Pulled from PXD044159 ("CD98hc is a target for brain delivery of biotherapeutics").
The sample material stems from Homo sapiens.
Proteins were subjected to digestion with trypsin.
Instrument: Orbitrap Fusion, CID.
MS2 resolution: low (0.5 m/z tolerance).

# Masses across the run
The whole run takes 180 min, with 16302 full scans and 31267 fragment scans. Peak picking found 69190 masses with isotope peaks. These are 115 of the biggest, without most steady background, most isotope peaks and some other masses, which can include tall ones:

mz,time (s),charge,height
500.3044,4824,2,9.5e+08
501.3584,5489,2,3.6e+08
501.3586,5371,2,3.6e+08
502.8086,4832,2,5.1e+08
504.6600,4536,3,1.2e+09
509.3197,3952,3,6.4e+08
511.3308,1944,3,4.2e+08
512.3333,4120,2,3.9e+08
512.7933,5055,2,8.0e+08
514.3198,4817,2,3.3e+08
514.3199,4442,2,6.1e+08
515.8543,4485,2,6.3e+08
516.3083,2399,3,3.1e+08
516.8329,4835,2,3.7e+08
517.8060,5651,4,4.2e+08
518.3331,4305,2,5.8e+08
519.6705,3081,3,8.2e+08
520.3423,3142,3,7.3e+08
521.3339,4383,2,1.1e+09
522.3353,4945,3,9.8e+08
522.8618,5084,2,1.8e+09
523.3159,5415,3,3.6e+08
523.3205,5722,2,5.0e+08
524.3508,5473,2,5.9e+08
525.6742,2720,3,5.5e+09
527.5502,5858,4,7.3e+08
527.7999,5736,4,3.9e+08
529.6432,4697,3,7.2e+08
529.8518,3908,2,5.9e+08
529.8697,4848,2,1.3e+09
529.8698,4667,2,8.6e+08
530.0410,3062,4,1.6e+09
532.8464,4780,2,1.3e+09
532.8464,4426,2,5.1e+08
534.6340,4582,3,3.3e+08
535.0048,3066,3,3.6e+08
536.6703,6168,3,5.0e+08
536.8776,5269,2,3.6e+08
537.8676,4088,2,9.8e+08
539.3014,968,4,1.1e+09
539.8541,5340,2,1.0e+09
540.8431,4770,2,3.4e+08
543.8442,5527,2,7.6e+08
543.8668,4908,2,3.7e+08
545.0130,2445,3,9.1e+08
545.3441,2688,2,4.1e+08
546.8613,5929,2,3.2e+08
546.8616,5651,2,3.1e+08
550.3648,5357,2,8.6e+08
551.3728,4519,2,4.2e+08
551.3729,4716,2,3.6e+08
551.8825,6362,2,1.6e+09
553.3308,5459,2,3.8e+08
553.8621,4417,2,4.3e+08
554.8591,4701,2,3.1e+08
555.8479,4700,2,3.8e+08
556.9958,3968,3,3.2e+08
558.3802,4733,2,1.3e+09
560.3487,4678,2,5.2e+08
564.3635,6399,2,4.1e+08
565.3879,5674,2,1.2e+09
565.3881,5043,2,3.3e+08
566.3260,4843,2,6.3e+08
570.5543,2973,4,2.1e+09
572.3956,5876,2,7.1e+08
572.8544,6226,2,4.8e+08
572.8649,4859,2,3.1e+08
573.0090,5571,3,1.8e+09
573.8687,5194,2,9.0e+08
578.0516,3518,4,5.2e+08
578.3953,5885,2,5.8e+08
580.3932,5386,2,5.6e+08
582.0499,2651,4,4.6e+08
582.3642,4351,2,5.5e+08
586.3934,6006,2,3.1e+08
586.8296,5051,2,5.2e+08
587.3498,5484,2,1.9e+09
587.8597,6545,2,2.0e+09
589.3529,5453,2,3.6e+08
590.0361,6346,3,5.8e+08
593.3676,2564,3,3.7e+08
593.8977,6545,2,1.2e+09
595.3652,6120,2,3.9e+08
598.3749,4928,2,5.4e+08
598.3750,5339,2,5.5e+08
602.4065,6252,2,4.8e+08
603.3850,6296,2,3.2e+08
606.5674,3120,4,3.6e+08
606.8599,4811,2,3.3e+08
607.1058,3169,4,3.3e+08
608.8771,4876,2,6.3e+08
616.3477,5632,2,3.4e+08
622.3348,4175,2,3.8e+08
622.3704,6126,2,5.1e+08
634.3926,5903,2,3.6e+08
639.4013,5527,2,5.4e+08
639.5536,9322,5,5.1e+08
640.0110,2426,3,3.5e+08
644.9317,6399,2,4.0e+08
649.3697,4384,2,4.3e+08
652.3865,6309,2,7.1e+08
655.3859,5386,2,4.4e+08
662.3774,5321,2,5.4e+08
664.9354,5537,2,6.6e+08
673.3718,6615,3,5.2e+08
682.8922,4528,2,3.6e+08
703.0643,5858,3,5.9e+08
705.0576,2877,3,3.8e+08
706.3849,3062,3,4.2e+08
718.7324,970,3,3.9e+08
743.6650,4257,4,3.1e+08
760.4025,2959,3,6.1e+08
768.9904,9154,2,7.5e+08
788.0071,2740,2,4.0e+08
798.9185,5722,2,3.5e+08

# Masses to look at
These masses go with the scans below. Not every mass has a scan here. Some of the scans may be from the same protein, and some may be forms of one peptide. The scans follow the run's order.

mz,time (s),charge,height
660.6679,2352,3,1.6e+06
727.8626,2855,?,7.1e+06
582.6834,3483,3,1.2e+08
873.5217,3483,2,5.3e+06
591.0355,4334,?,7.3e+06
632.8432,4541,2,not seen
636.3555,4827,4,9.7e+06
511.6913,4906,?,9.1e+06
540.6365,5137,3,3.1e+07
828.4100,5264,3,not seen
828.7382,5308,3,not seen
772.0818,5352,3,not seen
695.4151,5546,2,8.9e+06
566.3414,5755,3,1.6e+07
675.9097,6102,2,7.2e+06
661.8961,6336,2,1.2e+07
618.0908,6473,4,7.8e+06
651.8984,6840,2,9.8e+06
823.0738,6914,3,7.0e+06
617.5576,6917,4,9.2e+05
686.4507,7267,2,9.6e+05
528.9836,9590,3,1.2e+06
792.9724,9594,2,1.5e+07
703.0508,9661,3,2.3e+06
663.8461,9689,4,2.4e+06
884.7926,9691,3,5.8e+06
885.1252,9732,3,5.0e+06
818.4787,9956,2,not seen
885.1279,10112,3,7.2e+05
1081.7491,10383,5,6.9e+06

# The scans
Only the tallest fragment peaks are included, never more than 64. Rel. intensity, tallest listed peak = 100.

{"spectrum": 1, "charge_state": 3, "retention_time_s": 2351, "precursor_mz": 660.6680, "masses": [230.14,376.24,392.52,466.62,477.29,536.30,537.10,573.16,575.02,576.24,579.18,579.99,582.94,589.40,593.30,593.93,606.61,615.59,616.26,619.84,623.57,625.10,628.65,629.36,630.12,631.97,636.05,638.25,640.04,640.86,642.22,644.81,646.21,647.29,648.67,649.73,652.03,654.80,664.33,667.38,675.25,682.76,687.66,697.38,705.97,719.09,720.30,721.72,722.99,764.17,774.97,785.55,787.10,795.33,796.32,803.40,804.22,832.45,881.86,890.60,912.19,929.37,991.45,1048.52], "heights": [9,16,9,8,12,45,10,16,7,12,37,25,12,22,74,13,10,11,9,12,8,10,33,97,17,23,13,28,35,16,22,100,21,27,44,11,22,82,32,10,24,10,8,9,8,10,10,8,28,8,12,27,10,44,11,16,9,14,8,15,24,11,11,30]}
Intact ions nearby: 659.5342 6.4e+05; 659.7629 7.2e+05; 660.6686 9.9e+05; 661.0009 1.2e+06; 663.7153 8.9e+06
Annotation:
* 376.24 = y1
* 536.30 = y2
* 664.33 = y3
* 795.33 = y4
* 589.40 = y8^2
* 832.45 = y12^2
* 477.29 = b2
* 576.24 = b3
* 675.25 = b4
* 803.40 = b5
* 991.45 = b7
* 1048.52 = b8
* 593.30 = b9^2
* 722.99 = b11^2
* 654.80 = precursor-18^3
* 796.32 = y4 M+1
* 804.22 = b5 M+1
Sequences that fit:
#1 [TMT6plex]-SC[Carbamidomethyl]VVQSTGHMQC[Carbamidomethyl]K[TMT6plex] [99%]
Protein: Claudin-5 (CLDN5, O00501)

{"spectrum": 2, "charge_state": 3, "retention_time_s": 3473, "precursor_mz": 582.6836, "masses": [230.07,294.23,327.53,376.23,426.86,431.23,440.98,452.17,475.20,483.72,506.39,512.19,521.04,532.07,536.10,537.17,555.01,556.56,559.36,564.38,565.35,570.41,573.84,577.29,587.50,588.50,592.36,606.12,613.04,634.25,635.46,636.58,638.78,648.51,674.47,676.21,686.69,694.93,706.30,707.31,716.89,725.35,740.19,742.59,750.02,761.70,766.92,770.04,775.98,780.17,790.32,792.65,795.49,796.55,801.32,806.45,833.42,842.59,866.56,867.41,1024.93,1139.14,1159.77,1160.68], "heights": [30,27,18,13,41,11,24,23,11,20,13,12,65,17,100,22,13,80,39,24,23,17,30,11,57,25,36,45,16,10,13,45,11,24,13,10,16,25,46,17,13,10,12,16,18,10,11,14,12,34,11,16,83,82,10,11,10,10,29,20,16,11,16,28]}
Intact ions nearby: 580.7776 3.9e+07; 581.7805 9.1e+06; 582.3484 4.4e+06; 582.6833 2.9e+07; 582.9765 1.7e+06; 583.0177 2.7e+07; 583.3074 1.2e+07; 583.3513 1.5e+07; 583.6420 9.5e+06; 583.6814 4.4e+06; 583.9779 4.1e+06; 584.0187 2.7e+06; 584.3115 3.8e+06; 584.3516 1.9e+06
Annotation:
* 376.23 = y1
* 536.10 = y2
* 635.46 = y3
* 706.30 = y4
* 866.56 = y5
* 483.72 = y6^2
* 532.07 = y7^2
* 1159.77 = y8
* 587.50 = b1
* 294.23 = b1^2
* 440.98 = b4^2
* 521.04 = b5^2
* 556.56 = b6^2
* 606.12 = b7^2
* 559.36 = a1
* 537.17 = y2 M+1
* 588.50 = b1 M+1
* 707.31 = y4 M+1
* 867.41 = y5 M+1
Sequences that fit:
#1 [TMT6plex]-K[TMT6plex]PPVC[Carbamidomethyl]AVC[Carbamidomethyl]K[TMT6plex] [99%]
Protein: Tensin-2 (TNS2, Q63HR2)

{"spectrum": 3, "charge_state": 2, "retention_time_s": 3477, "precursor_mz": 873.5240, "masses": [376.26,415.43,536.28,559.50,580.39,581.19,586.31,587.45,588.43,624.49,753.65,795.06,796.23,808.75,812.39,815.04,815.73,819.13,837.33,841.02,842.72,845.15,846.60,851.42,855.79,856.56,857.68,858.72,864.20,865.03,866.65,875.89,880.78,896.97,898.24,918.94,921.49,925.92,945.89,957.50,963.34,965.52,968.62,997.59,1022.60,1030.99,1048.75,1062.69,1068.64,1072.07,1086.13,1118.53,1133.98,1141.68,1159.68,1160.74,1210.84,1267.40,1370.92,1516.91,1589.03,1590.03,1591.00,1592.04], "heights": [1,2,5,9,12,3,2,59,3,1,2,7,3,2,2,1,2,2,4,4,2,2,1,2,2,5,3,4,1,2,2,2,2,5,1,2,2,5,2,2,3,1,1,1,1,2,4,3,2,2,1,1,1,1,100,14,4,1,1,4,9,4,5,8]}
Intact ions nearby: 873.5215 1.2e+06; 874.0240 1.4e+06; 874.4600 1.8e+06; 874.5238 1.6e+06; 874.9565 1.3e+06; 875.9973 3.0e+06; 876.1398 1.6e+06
The same neutral mass as scan 2, at another charge and at about the same time. The peaks in common include scan 2's b1, y2 and y8.
Annotation:
* 536.28 = y2
* 1062.69 = y7
* 1159.68 = y8
* 580.39 = y8^2
* 587.45 = b1
* 1210.84 = b7
* 559.50 = a1
* 588.43 = b1 M+1
* 1160.74 = y8 M+1
Sequences that fit:
#1 [TMT6plex]-K[TMT6plex]PPVC[Carbamidomethyl]AVC[Carbamidomethyl]K[TMT6plex] [95%]
Protein: Tensin-2 (TNS2, Q63HR2)

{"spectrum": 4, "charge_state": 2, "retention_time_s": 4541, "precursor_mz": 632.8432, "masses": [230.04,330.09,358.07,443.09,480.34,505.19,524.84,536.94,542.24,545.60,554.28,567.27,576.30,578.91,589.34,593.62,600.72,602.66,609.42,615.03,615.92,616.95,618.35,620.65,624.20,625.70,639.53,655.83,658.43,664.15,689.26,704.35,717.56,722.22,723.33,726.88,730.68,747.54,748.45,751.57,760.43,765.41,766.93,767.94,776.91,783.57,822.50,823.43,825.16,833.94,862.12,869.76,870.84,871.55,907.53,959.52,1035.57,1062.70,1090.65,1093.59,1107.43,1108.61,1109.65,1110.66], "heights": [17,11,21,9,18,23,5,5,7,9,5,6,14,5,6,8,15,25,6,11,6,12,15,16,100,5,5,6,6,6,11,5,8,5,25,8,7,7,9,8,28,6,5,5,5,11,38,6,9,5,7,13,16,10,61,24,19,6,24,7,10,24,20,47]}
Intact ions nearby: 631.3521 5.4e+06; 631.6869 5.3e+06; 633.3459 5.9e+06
Annotation:
* 443.09 = y3
* 542.24 = y4
* 689.26 = y5
* 760.43 = y6
* 907.53 = y7
* 358.07 = b1
* 505.19 = b2
* 576.30 = b3
* 723.33 = b4
* 822.50 = b5
* 959.52 = b6
* 480.34 = b6^2
* 1090.65 = b7
* 330.09 = a1
* 624.20 = precursor-18^2
* 823.43 = b5 M+1
Sequences that fit:
#1 [TMT6plex]-QFAFVHMR [99%]
Protein: RNA-binding protein 14 (RBM14, Q96PK6)

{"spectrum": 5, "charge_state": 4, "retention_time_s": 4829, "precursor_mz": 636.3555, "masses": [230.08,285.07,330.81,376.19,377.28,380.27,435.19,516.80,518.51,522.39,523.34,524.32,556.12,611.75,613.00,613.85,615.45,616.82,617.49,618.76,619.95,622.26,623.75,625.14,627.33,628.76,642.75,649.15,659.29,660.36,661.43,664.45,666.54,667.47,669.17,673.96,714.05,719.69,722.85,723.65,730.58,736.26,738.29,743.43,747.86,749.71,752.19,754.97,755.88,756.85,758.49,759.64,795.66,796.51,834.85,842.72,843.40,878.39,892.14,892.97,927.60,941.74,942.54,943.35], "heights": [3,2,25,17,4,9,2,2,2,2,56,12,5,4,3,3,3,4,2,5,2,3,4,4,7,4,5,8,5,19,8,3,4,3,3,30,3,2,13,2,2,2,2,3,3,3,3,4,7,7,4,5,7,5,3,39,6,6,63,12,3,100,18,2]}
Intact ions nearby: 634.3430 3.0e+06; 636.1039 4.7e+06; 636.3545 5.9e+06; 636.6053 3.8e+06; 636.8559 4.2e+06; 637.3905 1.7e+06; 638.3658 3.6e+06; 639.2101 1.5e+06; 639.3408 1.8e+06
Annotation:
* 376.19 = y1
* 523.34 = y2
* 660.36 = y3
* 330.81 = y3^2
* 380.27 = y4^2
* 842.72 = b15^2
* 892.14 = b16^2
* 941.74 = b17^2
* 673.96 = b18^3
* 722.85 = b19^3
* 377.28 = y1 M+1
* 524.32 = y2 M+1
* 661.43 = y3 M+1
Sequences that fit:
#1 [TMT6plex]-ASSAALSC[Carbamidomethyl]SPRPTPAVVHFK[TMT6plex] at M+1 [99%]
Protein: Tensin-2 (TNS2, Q63HR2)

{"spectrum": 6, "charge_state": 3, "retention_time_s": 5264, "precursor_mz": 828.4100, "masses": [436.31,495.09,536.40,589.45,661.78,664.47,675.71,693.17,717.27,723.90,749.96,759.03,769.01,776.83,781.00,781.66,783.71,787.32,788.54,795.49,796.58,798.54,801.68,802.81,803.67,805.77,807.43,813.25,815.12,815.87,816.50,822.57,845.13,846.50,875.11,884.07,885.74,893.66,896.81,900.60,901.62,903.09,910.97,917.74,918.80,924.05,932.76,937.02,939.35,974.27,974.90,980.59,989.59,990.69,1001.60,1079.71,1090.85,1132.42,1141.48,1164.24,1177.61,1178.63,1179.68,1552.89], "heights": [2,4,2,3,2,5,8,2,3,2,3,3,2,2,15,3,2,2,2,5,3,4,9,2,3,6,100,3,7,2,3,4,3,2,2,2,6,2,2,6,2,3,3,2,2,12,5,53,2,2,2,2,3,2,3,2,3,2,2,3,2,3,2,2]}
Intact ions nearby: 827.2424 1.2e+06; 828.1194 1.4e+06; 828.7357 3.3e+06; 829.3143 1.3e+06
Relative to scan 1, the neutral mass is about 503.23 Da heavier. The peaks in common include that scan's y3, y4 and y8^2. Shifted by that mass, divided by the ion's charge: that scan's b4 to 1178.63 (b8 here), b9^2 to 845.13 (b13^2 here).
Annotation:
* 664.47 = y3
* 795.49 = y4
* 989.59 = y6
* 1177.61 = y8
* 589.45 = y8^2
* 1178.63 = b8
* 845.13 = b13^2
* 796.58 = y4 M+1
* 1179.68 = b8 M+1
Sequences that fit:
#1 [TMT6plex]-GLWM[Oxidation]SC[Carbamidomethyl]VVQSTGHMQC[Carbamidomethyl]K[TMT6plex] [90%]
Protein: Claudin-5 (CLDN5, O00501)

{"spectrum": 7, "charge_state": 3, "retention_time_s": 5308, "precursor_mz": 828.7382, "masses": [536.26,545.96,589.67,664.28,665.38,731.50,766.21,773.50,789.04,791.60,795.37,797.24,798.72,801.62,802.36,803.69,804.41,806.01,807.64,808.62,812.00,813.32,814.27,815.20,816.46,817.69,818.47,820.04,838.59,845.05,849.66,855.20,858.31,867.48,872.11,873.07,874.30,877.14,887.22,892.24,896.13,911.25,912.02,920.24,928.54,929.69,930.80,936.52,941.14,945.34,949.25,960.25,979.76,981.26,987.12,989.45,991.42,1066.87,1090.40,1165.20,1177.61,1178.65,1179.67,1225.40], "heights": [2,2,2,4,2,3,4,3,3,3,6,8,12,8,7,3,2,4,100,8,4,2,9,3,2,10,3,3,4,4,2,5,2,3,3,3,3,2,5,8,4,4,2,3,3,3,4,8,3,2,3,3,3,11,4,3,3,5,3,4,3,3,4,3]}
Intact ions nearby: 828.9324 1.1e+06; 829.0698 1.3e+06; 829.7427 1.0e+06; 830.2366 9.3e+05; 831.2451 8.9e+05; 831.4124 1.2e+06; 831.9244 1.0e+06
Annotation:
* 536.26 = y2
* 664.28 = y3
* 795.37 = y4
* 989.45 = y6
* 1177.61 = y8
* 1178.65 = b8
* 665.38 = y3 M+1
Sequences that fit:
#1 [TMT6plex]-GLWM[Oxidation]SC[Carbamidomethyl]VVQSTGHMQC[Carbamidomethyl]K[TMT6plex] at M+1 [65%]
Protein: Claudin-5 (CLDN5, O00501), if the peptide is right

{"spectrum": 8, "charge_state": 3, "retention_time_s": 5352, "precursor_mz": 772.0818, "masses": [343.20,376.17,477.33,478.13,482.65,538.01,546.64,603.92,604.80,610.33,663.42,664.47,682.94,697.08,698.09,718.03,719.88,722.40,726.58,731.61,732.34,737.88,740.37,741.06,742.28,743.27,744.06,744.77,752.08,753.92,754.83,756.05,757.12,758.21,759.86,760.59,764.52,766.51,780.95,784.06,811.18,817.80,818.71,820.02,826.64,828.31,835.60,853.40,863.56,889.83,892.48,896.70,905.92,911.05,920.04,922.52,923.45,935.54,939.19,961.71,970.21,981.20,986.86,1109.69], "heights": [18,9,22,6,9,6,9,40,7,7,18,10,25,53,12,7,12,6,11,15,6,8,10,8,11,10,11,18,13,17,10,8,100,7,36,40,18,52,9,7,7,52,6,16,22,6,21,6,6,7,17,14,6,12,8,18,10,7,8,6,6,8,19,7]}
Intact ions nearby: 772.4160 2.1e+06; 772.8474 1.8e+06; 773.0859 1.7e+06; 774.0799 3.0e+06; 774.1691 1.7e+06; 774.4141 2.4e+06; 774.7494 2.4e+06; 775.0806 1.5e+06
Annotation:
* 376.17 = y1
* 477.33 = y2
* 663.42 = y3
* 764.52 = y4
* 922.52 = y6
* 343.20 = b1
* 863.56 = b6
* 603.92 = b9^2
* 697.08 = b10^2
* 740.37 = b11^2
* 826.64 = b13^2
* 970.21 = b15^2
* 731.61 = b11-18^2
* 726.58 = y10^2 or b5
* 835.60 = y5 or a6
* 478.13 = y2 M+1
* 664.47 = y3 M+1
* 923.45 = y6 M+1
Sequences that fit:
#1 [TMT6plex]-IPASQHTQNWSATWTK[TMT6plex] [99%]
Protein: Vinexin (SORBS3, O60504)

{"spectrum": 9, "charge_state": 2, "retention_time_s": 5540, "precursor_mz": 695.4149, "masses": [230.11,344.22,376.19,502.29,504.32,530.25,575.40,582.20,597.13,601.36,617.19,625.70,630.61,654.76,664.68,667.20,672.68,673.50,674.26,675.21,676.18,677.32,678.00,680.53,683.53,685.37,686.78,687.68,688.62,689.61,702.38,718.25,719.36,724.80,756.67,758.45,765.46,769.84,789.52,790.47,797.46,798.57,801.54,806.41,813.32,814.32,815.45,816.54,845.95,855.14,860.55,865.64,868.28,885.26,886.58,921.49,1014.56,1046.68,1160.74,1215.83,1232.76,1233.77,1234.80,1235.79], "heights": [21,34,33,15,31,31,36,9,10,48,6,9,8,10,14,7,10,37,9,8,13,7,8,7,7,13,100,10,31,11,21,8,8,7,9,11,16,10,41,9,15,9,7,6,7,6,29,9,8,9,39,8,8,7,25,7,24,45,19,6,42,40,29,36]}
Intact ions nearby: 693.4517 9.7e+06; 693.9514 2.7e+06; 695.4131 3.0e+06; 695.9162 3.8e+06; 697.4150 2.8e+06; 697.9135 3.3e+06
Annotation:
* 376.19 = y1
* 504.32 = y2
* 575.40 = y3
* 688.62 = y4
* 789.52 = y5
* 860.55 = y6
* 1046.68 = y7
* 344.22 = b1
* 530.25 = b2
* 601.36 = b3
* 702.38 = b4
* 815.45 = b5
* 886.58 = b6
* 1014.56 = b7
* 685.37 = b4-17
* 797.46 = b5-18
* 502.29 = a2
* 686.78 = precursor-18^2
* 689.61 = y4 M+1
* 790.47 = y5 M+1
* 798.57 = b5-18 M+1
* 816.54 = b5 M+1
Sequences that fit:
#1 [TMT6plex]-NWATLAQK[TMT6plex] [99%]
Protein: Nuclear factor NF-kappa-B p105 subunit (NFKB1, P19838)

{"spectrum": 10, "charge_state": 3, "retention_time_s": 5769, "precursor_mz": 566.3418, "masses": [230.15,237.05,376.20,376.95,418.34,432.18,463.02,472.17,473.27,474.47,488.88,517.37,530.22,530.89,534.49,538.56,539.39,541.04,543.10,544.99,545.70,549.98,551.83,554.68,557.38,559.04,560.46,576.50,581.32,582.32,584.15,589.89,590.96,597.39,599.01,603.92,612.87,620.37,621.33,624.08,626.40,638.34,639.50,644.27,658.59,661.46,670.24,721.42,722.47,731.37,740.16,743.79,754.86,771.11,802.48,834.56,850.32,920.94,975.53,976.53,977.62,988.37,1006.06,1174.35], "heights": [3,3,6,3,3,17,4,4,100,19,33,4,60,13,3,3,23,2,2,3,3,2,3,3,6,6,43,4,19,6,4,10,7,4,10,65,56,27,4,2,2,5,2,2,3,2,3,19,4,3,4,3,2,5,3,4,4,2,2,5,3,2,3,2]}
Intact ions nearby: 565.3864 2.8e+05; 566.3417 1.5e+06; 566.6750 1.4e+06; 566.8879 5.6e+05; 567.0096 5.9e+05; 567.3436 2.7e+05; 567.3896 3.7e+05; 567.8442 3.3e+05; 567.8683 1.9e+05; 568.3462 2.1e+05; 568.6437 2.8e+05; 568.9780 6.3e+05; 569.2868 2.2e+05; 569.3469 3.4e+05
Annotation:
* 376.20 = y1
* 473.27 = y2
* 620.37 = y3
* 721.42 = y4
* 834.56 = y5
* 530.22 = y7^2
* 559.04 = y8^2
* 581.32 = b3
* 638.34 = b4
* 432.18 = b6^2
* 976.53 = b7
* 488.88 = b7^2
* 539.39 = b8^2
* 612.87 = b9^2
* 661.46 = b10^2
* 603.92 = b9-18^2
* 560.46 = precursor-18^3
* 582.32 = b3 M+1
* 621.33 = y3 M+1
* 639.50 = b4 M+1
* 722.47 = y4 M+1
* 977.62 = b7 M+1
Sequences that fit:
#1 [TMT6plex]-TIHGPQLTFPK[TMT6plex] [99%]
Protein: Tensin-2 (TNS2, Q63HR2)

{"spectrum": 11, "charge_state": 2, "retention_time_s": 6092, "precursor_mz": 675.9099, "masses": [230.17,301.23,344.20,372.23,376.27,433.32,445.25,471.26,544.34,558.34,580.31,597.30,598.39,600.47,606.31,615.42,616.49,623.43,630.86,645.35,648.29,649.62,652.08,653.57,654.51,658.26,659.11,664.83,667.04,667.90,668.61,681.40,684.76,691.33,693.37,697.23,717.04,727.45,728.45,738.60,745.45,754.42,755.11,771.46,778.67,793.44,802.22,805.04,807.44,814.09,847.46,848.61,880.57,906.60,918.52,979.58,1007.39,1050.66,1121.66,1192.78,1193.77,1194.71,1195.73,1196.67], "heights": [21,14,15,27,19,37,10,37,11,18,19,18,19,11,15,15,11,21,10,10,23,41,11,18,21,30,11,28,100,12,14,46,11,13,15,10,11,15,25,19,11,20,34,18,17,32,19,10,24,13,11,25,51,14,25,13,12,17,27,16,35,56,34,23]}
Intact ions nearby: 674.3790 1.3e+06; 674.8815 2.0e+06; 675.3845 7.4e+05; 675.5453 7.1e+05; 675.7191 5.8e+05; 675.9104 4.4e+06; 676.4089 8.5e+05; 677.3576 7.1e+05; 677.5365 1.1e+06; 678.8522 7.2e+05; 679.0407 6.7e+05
Annotation:
* 376.27 = y1
* 433.32 = y2
* 580.31 = y3
* 693.37 = y4
* 807.44 = y5
* 906.60 = y6
* 344.20 = b1
* 445.25 = b2
* 544.34 = b3
* 658.26 = b4
* 771.46 = b5
* 918.52 = b6
* 754.42 = b5-17
* 667.04 = precursor-18^2
* 659.11 = b4 M+1
Sequences that fit:
#1 [TMT6plex]-NTVNLFGK[TMT6plex] [99%]
Protein: Nuclear factor NF-kappa-B p105 subunit (NFKB1, P19838)

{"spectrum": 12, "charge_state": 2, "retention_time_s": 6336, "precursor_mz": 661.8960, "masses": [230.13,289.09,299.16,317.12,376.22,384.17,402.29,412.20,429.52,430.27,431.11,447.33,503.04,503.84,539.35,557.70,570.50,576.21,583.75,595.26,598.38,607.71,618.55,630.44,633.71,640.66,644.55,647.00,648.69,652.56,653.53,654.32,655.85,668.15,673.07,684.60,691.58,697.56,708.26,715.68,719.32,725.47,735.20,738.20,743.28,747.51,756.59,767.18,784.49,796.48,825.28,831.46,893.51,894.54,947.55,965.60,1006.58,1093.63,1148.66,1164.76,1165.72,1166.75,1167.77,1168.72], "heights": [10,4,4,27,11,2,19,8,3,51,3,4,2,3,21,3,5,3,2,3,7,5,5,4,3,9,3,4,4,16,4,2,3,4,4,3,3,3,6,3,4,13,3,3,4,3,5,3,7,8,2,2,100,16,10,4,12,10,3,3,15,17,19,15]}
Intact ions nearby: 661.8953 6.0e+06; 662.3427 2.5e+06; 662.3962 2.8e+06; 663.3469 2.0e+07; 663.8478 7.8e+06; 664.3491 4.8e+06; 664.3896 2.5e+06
Annotation:
* 376.22 = y1
* 539.35 = y2
* 725.47 = y3
* 796.48 = y4
* 893.51 = y5
* 447.33 = y5^2
* 1006.58 = y6
* 503.84 = y6^2
* 317.12 = b1
* 430.27 = b2
* 598.38 = b4
* 784.49 = b5
* 947.55 = b6
* 412.20 = b2-18
* 402.29 = a2
* 431.11 = b2 M+1
* 894.54 = y5 M+1
Sequences that fit:
#1 [TMT6plex]-SLPAWYK[TMT6plex] [99%]
Protein: Non-lysosomal glucosylceramidase (GBA2, Q9HCG7)

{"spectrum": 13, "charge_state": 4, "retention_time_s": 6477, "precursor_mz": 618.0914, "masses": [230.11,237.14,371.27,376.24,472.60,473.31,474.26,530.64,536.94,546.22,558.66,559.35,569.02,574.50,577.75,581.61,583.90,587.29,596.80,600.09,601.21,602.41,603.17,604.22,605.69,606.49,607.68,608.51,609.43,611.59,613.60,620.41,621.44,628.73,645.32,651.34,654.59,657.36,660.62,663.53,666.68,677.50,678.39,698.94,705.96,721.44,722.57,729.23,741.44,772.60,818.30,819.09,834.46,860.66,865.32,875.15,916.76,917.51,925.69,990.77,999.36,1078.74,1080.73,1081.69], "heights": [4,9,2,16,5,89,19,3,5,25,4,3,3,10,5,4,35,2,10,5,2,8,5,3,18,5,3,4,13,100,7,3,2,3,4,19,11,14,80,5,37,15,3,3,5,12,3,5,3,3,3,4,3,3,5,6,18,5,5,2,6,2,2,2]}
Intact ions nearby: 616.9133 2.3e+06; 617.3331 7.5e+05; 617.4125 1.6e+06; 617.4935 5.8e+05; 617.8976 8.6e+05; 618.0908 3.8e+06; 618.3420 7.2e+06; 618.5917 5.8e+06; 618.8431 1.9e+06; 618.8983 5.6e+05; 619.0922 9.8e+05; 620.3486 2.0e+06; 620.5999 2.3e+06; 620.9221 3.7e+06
Compared with scan 10, the neutral mass is about 772.33 Da heavier. The peaks in common include scan 10's y1, y2, y3, y4 and y5. Moved by the same mass, divided by the ion's charge: scan 10's b7^2 to 875.15 (b13^2 here).
Annotation:
* 376.24 = y1
* 473.31 = y2
* 237.14 = y2^2
* 620.41 = y3
* 721.44 = y4
* 834.46 = y5
* 741.44 = b4
* 677.50 = b9^2
* 705.96 = b10^2
* 546.22 = b12^3
* 875.15 = b13^2
* 583.90 = b13^3
* 666.68 = b15^3
* 602.41 = y3-18
* 587.29 = b3-17
* 474.26 = y2 M+1
* 722.57 = y4 M+1
Sequences that fit:
#1 [TMT6plex]-VQFHTC[Carbamidomethyl]TIHGPQLTFPK[TMT6plex] [99%]
Protein: Tensin-2 (TNS2, Q63HR2)

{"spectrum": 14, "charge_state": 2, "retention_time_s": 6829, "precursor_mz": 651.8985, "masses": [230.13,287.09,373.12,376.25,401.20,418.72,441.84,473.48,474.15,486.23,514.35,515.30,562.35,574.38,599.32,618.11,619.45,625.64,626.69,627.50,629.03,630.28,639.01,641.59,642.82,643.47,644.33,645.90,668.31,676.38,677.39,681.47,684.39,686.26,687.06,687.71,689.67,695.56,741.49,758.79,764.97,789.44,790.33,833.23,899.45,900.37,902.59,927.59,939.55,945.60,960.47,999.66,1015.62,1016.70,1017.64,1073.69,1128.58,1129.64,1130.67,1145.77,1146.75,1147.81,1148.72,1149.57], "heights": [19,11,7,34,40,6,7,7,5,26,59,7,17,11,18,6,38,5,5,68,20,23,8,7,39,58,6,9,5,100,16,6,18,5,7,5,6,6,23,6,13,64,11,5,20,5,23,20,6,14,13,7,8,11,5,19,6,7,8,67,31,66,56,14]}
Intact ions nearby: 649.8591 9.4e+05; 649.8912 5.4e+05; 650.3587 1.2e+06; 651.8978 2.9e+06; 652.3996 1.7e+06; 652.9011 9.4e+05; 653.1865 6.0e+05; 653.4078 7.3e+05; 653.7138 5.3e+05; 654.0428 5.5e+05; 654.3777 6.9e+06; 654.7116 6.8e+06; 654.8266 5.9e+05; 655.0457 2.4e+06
Annotation:
* 376.25 = y1
* 562.35 = y2
* 619.45 = y3
* 676.38 = y4
* 789.44 = y5
* 902.59 = y6
* 1016.70 = y7
* 287.09 = b1
* 401.20 = b2
* 514.35 = b3
* 627.50 = b4
* 684.39 = b5
* 741.49 = b6
* 927.59 = b7
* 999.66 = y7-17
* 486.23 = a3
* 642.82 = precursor-18^2
* 515.30 = b3 M+1
* 677.39 = y4 M+1
* 790.33 = y5 M+1
* 1017.64 = y7 M+1
Sequences that fit:
#1 [TMT6plex]-GNLLGGWK[TMT6plex] [99%]
Protein: Cerebellin-3 (CBLN3, Q6UW01)

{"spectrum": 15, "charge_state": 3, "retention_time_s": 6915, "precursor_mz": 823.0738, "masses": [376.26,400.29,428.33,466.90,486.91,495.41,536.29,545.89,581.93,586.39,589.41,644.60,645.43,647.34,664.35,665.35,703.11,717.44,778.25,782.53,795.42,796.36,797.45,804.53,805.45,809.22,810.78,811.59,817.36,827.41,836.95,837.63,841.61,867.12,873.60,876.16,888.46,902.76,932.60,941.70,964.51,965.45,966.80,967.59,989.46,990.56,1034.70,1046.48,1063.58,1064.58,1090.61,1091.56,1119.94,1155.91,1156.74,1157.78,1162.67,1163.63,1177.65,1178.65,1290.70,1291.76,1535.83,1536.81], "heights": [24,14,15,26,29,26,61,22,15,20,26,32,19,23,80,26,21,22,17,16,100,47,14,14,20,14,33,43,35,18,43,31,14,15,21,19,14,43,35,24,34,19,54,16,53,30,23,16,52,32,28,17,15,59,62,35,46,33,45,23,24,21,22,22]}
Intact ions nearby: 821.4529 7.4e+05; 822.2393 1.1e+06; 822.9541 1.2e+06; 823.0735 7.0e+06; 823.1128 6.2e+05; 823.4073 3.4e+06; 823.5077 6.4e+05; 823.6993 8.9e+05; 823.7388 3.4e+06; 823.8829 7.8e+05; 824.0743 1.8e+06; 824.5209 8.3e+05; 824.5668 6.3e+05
Against scan 6, the neutral mass is about 16.01 Da lighter. Shared peaks include that scan's y3, y4, y6, y8 and y8^2. Moved by the same mass, divided by the ion's charge: scan 6's b8 to 1162.67, b13^2 to 836.95.
Annotation:
* 376.26 = y1
* 536.29 = y2
* 664.35 = y3
* 795.42 = y4
* 932.60 = y5
* 466.90 = y5^2
* 989.46 = y6
* 495.41 = y6^2
* 1090.61 = y7
* 545.89 = y7^2
* 1177.65 = y8
* 589.41 = y8^2
* 703.11 = y10^2
* 876.16 = y13^2
* 941.70 = y14^2
* 1034.70 = y15^2
* 400.29 = b2
* 586.39 = b3
* 717.44 = b4
* 804.53 = b5
* 964.51 = b6
* 1063.58 = b7
* 1162.67 = b8
* 581.93 = b8^2
* 1290.70 = b9
* 1535.83 = b12
* 836.95 = b13^2
* 902.76 = b14^2
* 966.80 = b15^2
* 1046.48 = b16^2
* 647.34 = y3-17
* 867.12 = y13-18^2
* 817.36 = precursor-18^3
* 665.35 = y3 M+1
* 796.36 = y4 M+1
* 965.45 = b6 M+1
* 990.56 = y6 M+1
* 1064.58 = b7 M+1
* 1091.56 = y7 M+1
* 1163.63 = b8 M+1
* 1178.65 = y8 M+1
* 1291.76 = b9 M+1
* 1536.81 = b12 M+1
Sequences that fit:
#1 [TMT6plex]-GLWMSC[Carbamidomethyl]VVQSTGHMQC[Carbamidomethyl]K[TMT6plex] [99%]
Protein: Claudin-5 (CLDN5, O00501)

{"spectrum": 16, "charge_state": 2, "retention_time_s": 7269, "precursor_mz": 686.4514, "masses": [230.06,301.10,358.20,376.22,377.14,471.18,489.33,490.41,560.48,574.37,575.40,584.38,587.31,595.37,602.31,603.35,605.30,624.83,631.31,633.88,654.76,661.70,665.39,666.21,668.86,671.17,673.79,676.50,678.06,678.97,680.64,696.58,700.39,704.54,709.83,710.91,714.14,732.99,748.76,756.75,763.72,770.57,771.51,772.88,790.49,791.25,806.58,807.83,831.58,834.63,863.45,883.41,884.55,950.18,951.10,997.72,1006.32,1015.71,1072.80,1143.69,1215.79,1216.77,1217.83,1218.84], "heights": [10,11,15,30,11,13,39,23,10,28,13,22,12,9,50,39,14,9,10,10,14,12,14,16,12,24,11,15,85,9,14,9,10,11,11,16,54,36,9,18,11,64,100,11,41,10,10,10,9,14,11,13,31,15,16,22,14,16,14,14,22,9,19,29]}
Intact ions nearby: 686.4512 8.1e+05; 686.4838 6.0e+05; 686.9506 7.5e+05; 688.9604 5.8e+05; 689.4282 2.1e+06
Annotation:
* 376.22 = y1
* 770.57 = y5
* 301.10 = b1
* 358.20 = y1-18
* 471.18 = b3-18 or y2-18
* 489.33 = y2 or b3
* 584.38 = b4-18 or y3-18
* 602.31 = b4 or y3
* 883.41 = b7 or y6
* 377.14 = y1 M+1
Sequences that fit:
#1 [TMT6plex]-ATSIPAILK[TMT6plex] [98%]
Protein: Pre-mRNA-processing factor 19 (PRPF19, Q9UMS4)

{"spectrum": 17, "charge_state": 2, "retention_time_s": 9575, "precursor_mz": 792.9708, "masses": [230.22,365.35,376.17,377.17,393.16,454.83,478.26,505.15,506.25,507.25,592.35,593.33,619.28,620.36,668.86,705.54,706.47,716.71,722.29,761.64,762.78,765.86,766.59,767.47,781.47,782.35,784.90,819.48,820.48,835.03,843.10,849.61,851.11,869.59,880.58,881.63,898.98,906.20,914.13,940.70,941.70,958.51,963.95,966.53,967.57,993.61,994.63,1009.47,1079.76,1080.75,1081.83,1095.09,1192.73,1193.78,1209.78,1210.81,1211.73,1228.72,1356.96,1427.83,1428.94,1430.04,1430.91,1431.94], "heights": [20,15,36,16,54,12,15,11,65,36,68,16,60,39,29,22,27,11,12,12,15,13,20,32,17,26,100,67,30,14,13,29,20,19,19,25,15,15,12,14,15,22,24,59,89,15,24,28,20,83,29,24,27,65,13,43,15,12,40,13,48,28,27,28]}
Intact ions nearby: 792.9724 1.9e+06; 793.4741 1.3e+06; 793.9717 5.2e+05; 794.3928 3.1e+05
Annotation:
* 376.17 = y1
* 505.15 = y2
* 592.35 = y3
* 705.54 = y4
* 819.48 = y5
* 966.53 = y6
* 1192.73 = y8
* 393.16 = b1
* 506.25 = b2
* 619.28 = b3
* 880.58 = b5
* 993.61 = b6
* 1209.78 = b8
* 365.35 = a1
* 478.26 = a2
* 784.90 = precursor-17^2
* 593.33 = y3 M+1
* 820.48 = y5 M+1
Sequences that fit:
#1 [TMT6plex]-YLLFNLSEK[TMT6plex] [99%]
Protein: Tensin-2 (TNS2, Q63HR2)

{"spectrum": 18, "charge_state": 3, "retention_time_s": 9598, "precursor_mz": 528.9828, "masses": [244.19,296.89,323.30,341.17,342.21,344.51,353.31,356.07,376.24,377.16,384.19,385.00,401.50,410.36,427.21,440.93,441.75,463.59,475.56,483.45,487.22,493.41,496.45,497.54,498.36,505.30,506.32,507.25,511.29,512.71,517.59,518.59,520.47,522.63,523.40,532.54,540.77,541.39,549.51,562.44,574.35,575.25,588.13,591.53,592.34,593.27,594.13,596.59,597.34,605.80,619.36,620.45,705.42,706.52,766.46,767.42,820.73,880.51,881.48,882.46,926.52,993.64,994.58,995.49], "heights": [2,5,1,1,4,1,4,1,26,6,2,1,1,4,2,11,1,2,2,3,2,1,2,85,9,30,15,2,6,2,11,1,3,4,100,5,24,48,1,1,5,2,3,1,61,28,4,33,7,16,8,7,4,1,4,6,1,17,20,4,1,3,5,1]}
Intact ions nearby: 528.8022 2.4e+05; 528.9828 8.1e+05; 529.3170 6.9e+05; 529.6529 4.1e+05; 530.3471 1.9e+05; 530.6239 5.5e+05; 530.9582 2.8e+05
The same neutral mass as scan 17, at another charge and at about the same time. Recurring here: scan 17's b3, b5, b6, y1, y2, y3 and y4.
Annotation:
* 376.24 = y1
* 505.30 = y2
* 592.34 = y3
* 705.42 = y4
* 353.31 = y4^2
* 410.36 = y5^2
* 619.36 = b3
* 766.46 = b4
* 880.51 = b5
* 440.93 = b5^2
* 993.64 = b6
* 497.54 = b6^2
* 605.80 = b8^2
* 574.35 = y3-18
* 540.77 = b7^2 or y7^2
* 596.59 = b8-18^2 or y8^2
* 377.16 = y1 M+1
* 575.25 = y3-18 M+1
* 593.27 = y3 M+1
* 706.52 = y4 M+1
Sequences that fit:
#1 [TMT6plex]-YLLFNLSEK[TMT6plex] [99%]
Protein: Tensin-2 (TNS2, Q63HR2)

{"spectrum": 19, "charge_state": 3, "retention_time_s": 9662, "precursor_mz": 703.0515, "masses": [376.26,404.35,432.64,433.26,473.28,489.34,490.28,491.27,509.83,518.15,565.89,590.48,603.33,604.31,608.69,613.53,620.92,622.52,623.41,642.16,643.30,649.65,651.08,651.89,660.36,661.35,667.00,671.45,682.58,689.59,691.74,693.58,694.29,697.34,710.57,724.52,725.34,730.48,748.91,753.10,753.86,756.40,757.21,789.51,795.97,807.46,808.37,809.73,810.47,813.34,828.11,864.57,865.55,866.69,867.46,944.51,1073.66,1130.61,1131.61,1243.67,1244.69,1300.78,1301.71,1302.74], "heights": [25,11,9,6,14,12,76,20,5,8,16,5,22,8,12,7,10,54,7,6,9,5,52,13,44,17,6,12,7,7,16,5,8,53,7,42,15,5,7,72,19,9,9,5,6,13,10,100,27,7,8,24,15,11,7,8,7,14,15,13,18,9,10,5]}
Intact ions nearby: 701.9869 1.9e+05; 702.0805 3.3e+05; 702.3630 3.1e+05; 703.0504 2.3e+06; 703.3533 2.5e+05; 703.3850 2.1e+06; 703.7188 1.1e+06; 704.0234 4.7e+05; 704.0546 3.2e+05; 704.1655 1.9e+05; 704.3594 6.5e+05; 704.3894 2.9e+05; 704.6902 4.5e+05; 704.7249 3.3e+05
Annotation:
* 376.26 = y1
* 490.28 = y2
* 603.33 = y3
* 660.36 = y4
* 807.46 = y5
* 404.35 = y5^2
* 864.57 = y6
* 489.34 = y7^2
* 518.15 = y8^2
* 756.40 = b6
* 813.34 = b7
* 944.51 = b8
* 1073.66 = b9
* 1130.61 = b10
* 565.89 = b10^2
* 1243.67 = b11
* 622.52 = b11^2
* 651.08 = b12^2
* 724.52 = b13^2
* 753.10 = b14^2
* 809.73 = b15^2
* 789.51 = y5-18
* 613.53 = b11-18^2
* 697.34 = precursor-18^3
* 491.27 = y2 M+1
* 604.31 = y3 M+1
* 661.35 = y4 M+1
* 865.55 = y6 M+1
Sequences that fit:
#1 [TMT6plex]-IGPAGMGMEGIGFGINK[TMT6plex] [99%]
Protein: Heterogeneous nuclear ribonucleoprotein M (HNRNPM, P52272)

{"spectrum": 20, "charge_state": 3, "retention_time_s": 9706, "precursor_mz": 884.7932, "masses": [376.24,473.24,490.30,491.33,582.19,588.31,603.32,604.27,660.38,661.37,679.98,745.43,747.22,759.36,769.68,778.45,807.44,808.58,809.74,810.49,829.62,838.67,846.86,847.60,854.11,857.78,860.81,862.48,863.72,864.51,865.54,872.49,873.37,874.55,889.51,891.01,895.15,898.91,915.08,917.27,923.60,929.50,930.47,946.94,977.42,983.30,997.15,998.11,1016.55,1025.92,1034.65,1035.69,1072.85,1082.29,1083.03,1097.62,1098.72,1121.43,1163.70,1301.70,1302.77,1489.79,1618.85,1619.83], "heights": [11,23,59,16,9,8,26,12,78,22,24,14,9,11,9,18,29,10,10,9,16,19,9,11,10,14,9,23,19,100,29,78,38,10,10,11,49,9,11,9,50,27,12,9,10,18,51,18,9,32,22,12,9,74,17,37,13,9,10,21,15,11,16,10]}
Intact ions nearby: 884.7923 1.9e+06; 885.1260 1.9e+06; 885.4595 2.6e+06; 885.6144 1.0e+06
Relative to scan 19, the neutral mass is about 545.23 Da heavier. The peaks in common include scan 19's y1, y2, y3, y4, y5 and y6. Shifted by that mass, divided by the ion's charge: scan 19's b6 to 1301.70 (b12 here), b8 to 1489.79 (b14 here), b9 to 1618.85 (b15 here), b10^2 to 838.67 (b16^2 here), b11^2 to 895.15 (b17^2 here).
Annotation:
* 376.24 = y1
* 490.30 = y2
* 603.32 = y3
* 660.38 = y4
* 807.44 = y5
* 864.51 = y6
* 1034.65 = y8
* 1163.70 = y9
* 778.45 = y13^2
* 862.48 = y15^2
* 891.01 = y16^2
* 588.31 = b4
* 759.36 = b6
* 872.49 = b7
* 929.50 = b8
* 1097.62 = b10
* 1301.70 = b12
* 679.98 = b13^2
* 1489.79 = b14
* 745.43 = b14^2
* 1618.85 = b15
* 809.74 = b15^2
* 838.67 = b16^2
* 895.15 = b17^2
* 923.60 = b18^2
* 997.15 = b19^2
* 1025.92 = b20^2
* 1082.29 = b21^2
* 473.24 = y2-17
* 829.62 = b16-18^2
* 1016.55 = b20-18^2 or y8-18
* 491.33 = y2 M+1
* 604.27 = y3 M+1
* 661.37 = y4 M+1
* 808.58 = y5 M+1
* 865.54 = y6 M+1
* 873.37 = b7 M+1
* 930.47 = b8 M+1
* 1035.69 = y8 M+1
* 1302.77 = b12 M+1
* 1619.83 = b15 M+1
Sequences that fit:
#1 [TMT6plex]-GIGMGNIGPAGM[Oxidation]GMEGIGFGINK[TMT6plex] [95%]
Protein: Heterogeneous nuclear ribonucleoprotein M (HNRNPM, P52272)

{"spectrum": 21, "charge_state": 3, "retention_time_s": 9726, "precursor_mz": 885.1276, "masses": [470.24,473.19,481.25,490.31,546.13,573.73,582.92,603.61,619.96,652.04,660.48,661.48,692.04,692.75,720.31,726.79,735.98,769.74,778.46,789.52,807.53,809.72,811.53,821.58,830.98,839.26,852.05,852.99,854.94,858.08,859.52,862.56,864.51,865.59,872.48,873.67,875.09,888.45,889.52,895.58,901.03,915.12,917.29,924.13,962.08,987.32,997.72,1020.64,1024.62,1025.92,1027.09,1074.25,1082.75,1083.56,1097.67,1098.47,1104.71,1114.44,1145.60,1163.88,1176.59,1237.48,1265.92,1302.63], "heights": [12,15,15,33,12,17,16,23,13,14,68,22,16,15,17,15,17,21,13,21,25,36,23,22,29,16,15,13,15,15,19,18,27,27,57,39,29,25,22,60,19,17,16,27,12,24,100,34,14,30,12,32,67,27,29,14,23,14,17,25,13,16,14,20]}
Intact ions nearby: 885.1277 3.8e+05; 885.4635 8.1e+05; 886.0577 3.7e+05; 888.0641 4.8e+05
Annotation:
* 490.31 = y2
* 603.61 = y3
* 660.48 = y4
* 807.53 = y5
* 864.51 = y6
* 1163.88 = y9
* 778.46 = y13^2
* 862.56 = y15^2
* 1302.63 = b12
* 652.04 = b12^2
* 839.26 = b16^2
* 895.58 = b17^2
* 924.13 = b18^2
* 997.72 = b19^2
* 1082.75 = b21^2
* 789.52 = y5-18
* 661.48 = y4 M+1
Sequences that fit:
#1 [TMT6plex]-GIGMGN[Deamidated]IGPAGM[Oxidation]GMEGIGFGINK[TMT6plex] [50%]
#2 [TMT6plex]-GIGMGNIGPAGM[Oxidation]GMEGIGFGINK[TMT6plex] at M+1 [10%]
#3 [TMT6plex]-GIGMGN[Deamidated]IGP[Oxidation]AGMGMEGIGFGINK[TMT6plex] [10%]
#4 [TMT6plex]-GIGMGN[Deamidated]IGPAGMGM[Oxidation]EGIGFGINK[TMT6plex] [5%]
Protein: Heterogeneous nuclear ribonucleoprotein M (HNRNPM, P52272), if the peptide is right

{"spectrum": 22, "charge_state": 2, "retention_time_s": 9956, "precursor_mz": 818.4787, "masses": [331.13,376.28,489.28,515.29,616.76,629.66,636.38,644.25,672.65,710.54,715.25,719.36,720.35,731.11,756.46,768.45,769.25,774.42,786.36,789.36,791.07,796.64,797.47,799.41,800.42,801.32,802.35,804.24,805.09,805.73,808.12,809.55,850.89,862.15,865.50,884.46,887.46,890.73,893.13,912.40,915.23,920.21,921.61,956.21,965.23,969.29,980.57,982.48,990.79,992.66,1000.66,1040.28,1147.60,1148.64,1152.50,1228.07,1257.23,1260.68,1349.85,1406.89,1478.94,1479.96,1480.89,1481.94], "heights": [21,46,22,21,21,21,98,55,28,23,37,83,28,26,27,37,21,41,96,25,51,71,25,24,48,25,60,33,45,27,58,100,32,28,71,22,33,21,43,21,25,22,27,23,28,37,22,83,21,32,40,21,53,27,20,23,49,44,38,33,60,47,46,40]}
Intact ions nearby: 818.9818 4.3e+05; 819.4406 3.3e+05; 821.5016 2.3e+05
Annotation:
* 376.28 = y1
* 489.28 = y2
* 636.38 = y3
* 921.61 = y6
* 992.66 = y7
* 1349.85 = y10
* 515.29 = b3
* 644.25 = b4
* 715.25 = b5
* 786.36 = b6
* 887.46 = b7
* 1000.66 = b8
* 1147.60 = b9
* 1260.68 = b10
* 982.48 = b8-18
* 809.55 = precursor-18^2
* 1148.64 = b9 M+1
Sequences that fit:
#1 [TMT6plex]-GPMEAATLFLK[TMT6plex] [99%]
Protein: Antiviral innate immune response receptor RIG-I (RIGI, O95786)

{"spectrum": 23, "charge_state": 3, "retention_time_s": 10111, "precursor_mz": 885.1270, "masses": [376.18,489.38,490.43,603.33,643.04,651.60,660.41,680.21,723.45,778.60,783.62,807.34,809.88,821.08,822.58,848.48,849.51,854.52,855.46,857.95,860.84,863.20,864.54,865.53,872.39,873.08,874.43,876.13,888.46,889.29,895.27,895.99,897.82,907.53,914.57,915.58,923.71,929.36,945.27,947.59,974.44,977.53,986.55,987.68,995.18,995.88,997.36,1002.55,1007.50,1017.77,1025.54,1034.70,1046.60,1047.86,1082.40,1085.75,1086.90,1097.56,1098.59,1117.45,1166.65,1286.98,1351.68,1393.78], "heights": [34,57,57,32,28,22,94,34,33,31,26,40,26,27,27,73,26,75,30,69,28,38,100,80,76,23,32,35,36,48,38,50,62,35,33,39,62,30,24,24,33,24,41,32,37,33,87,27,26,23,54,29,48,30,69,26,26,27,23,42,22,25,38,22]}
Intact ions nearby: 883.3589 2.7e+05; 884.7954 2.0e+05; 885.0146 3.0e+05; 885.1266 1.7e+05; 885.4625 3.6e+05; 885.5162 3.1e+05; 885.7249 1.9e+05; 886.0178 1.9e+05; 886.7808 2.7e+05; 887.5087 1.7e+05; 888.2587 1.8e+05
Annotation:
* 376.18 = y1
* 490.43 = y2
* 603.33 = y3
* 660.41 = y4
* 807.34 = y5
* 864.54 = y6
* 977.53 = y7
* 1034.70 = y8
* 1351.68 = y11
* 854.52 = y15^2
* 888.46 = b7
* 651.60 = b12^2
* 680.21 = b13^2
* 809.88 = b15^2
* 895.27 = b17^2
* 923.71 = b18^2
* 997.36 = b19^2
* 1082.40 = b21^2
* 914.57 = b18-18^2
Sequences that fit:
#1 [TMT6plex]-GIGM[Oxidation]GNIGPAGMGMEGIGFGINK[TMT6plex] at M+1 [85%]
Protein: Heterogeneous nuclear ribonucleoprotein M (HNRNPM, P52272)

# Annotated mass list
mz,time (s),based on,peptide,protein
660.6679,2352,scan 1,[TMT6plex]-SC[Carbamidomethyl]VVQSTGHMQC[Carbamidomethyl]K[TMT6plex],CLDN5
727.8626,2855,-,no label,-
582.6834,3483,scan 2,[TMT6plex]-K[TMT6plex]PPVC[Carbamidomethyl]AVC[Carbamidomethyl]K[TMT6plex],TNS2
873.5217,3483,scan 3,[TMT6plex]-K[TMT6plex]PPVC[Carbamidomethyl]AVC[Carbamidomethyl]K[TMT6plex],TNS2
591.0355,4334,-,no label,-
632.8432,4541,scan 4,[TMT6plex]-QFAFVHMR,RBM14
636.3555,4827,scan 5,[TMT6plex]-ASSAALSC[Carbamidomethyl]SPRPTPAVVHFK[TMT6plex] at M+1,TNS2
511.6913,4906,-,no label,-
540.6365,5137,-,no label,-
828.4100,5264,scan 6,[TMT6plex]-GLWM[Oxidation]SC[Carbamidomethyl]VVQSTGHMQC[Carbamidomethyl]K[TMT6plex],CLDN5
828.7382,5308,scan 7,[TMT6plex]-GLWM[Oxidation]SC[Carbamidomethyl]VVQSTGHMQC[Carbamidomethyl]K[TMT6plex] at M+1 (uncertain),"CLDN5, if the peptide is right"
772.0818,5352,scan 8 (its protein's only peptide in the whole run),[TMT6plex]-IPASQHTQNWSATWTK[TMT6plex],SORBS3 (rests on one peptide)
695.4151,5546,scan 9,[TMT6plex]-NWATLAQK[TMT6plex],NFKB1
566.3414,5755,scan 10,[TMT6plex]-TIHGPQLTFPK[TMT6plex],TNS2
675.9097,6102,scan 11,[TMT6plex]-NTVNLFGK[TMT6plex],NFKB1
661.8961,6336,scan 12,[TMT6plex]-SLPAWYK[TMT6plex],GBA2
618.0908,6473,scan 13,[TMT6plex]-VQFHTC[Carbamidomethyl]TIHGPQLTFPK[TMT6plex],TNS2
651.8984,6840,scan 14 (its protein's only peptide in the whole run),[TMT6plex]-GNLLGGWK[TMT6plex],CBLN3 (rests on one peptide)
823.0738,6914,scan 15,[TMT6plex]-GLWMSC[Carbamidomethyl]VVQSTGHMQC[Carbamidomethyl]K[TMT6plex],CLDN5
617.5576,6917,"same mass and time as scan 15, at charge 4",[TMT6plex]-GLWMSC[Carbamidomethyl]VVQSTGHMQC[Carbamidomethyl]K[TMT6plex],CLDN5
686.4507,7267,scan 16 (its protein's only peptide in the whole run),[TMT6plex]-ATSIPAILK[TMT6plex],PRPF19 (rests on one peptide)
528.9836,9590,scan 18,[TMT6plex]-YLLFNLSEK[TMT6plex],TNS2
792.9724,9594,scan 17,[TMT6plex]-YLLFNLSEK[TMT6plex],TNS2
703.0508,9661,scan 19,[TMT6plex]-IGPAGMGMEGIGFGINK[TMT6plex],HNRNPM
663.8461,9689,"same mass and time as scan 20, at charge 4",[TMT6plex]-GIGMGNIGPAGM[Oxidation]GMEGIGFGINK[TMT6plex],HNRNPM
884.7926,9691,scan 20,[TMT6plex]-GIGMGNIGPAGM[Oxidation]GMEGIGFGINK[TMT6plex],HNRNPM
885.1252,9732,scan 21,[TMT6plex]-GIGMGN[Deamidated]IGPAGM[Oxidation]GMEGIGFGINK[TMT6plex] (only a guess),"HNRNPM, if the peptide is right"
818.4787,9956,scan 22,[TMT6plex]-GPMEAATLFLK[TMT6plex],RIGI
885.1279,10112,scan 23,[TMT6plex]-GIGM[Oxidation]GNIGPAGMGMEGIGFGINK[TMT6plex] at M+1,HNRNPM
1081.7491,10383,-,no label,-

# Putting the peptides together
- Scans 1, 6 and 15: 2 peptides of Claudin-5 (CLDN5, O00501). These scans cover residues 49-65 of its 218 residues. Scan 7 may belong here too.
- Scans 2, 3, 5, 10, 13, 17 and 18: 5 peptides of Tensin-2 (TNS2, Q63HR2). These scans cover residues 42-50, 173-181, 384-400 and 1298-1317 of its 1409 residues.
- Scans 9 and 11: 2 peptides of Nuclear factor NF-kappa-B p105 subunit (NFKB1, P19838). These scans cover residues 453-460 and 831-838 of its 968 residues.
- Scans 19, 20 and 23: 2 peptides of Heterogeneous nuclear ribonucleoprotein M (HNRNPM, P52272). These scans cover residues 323-345 of its 730 residues. Scan 21 may belong here too.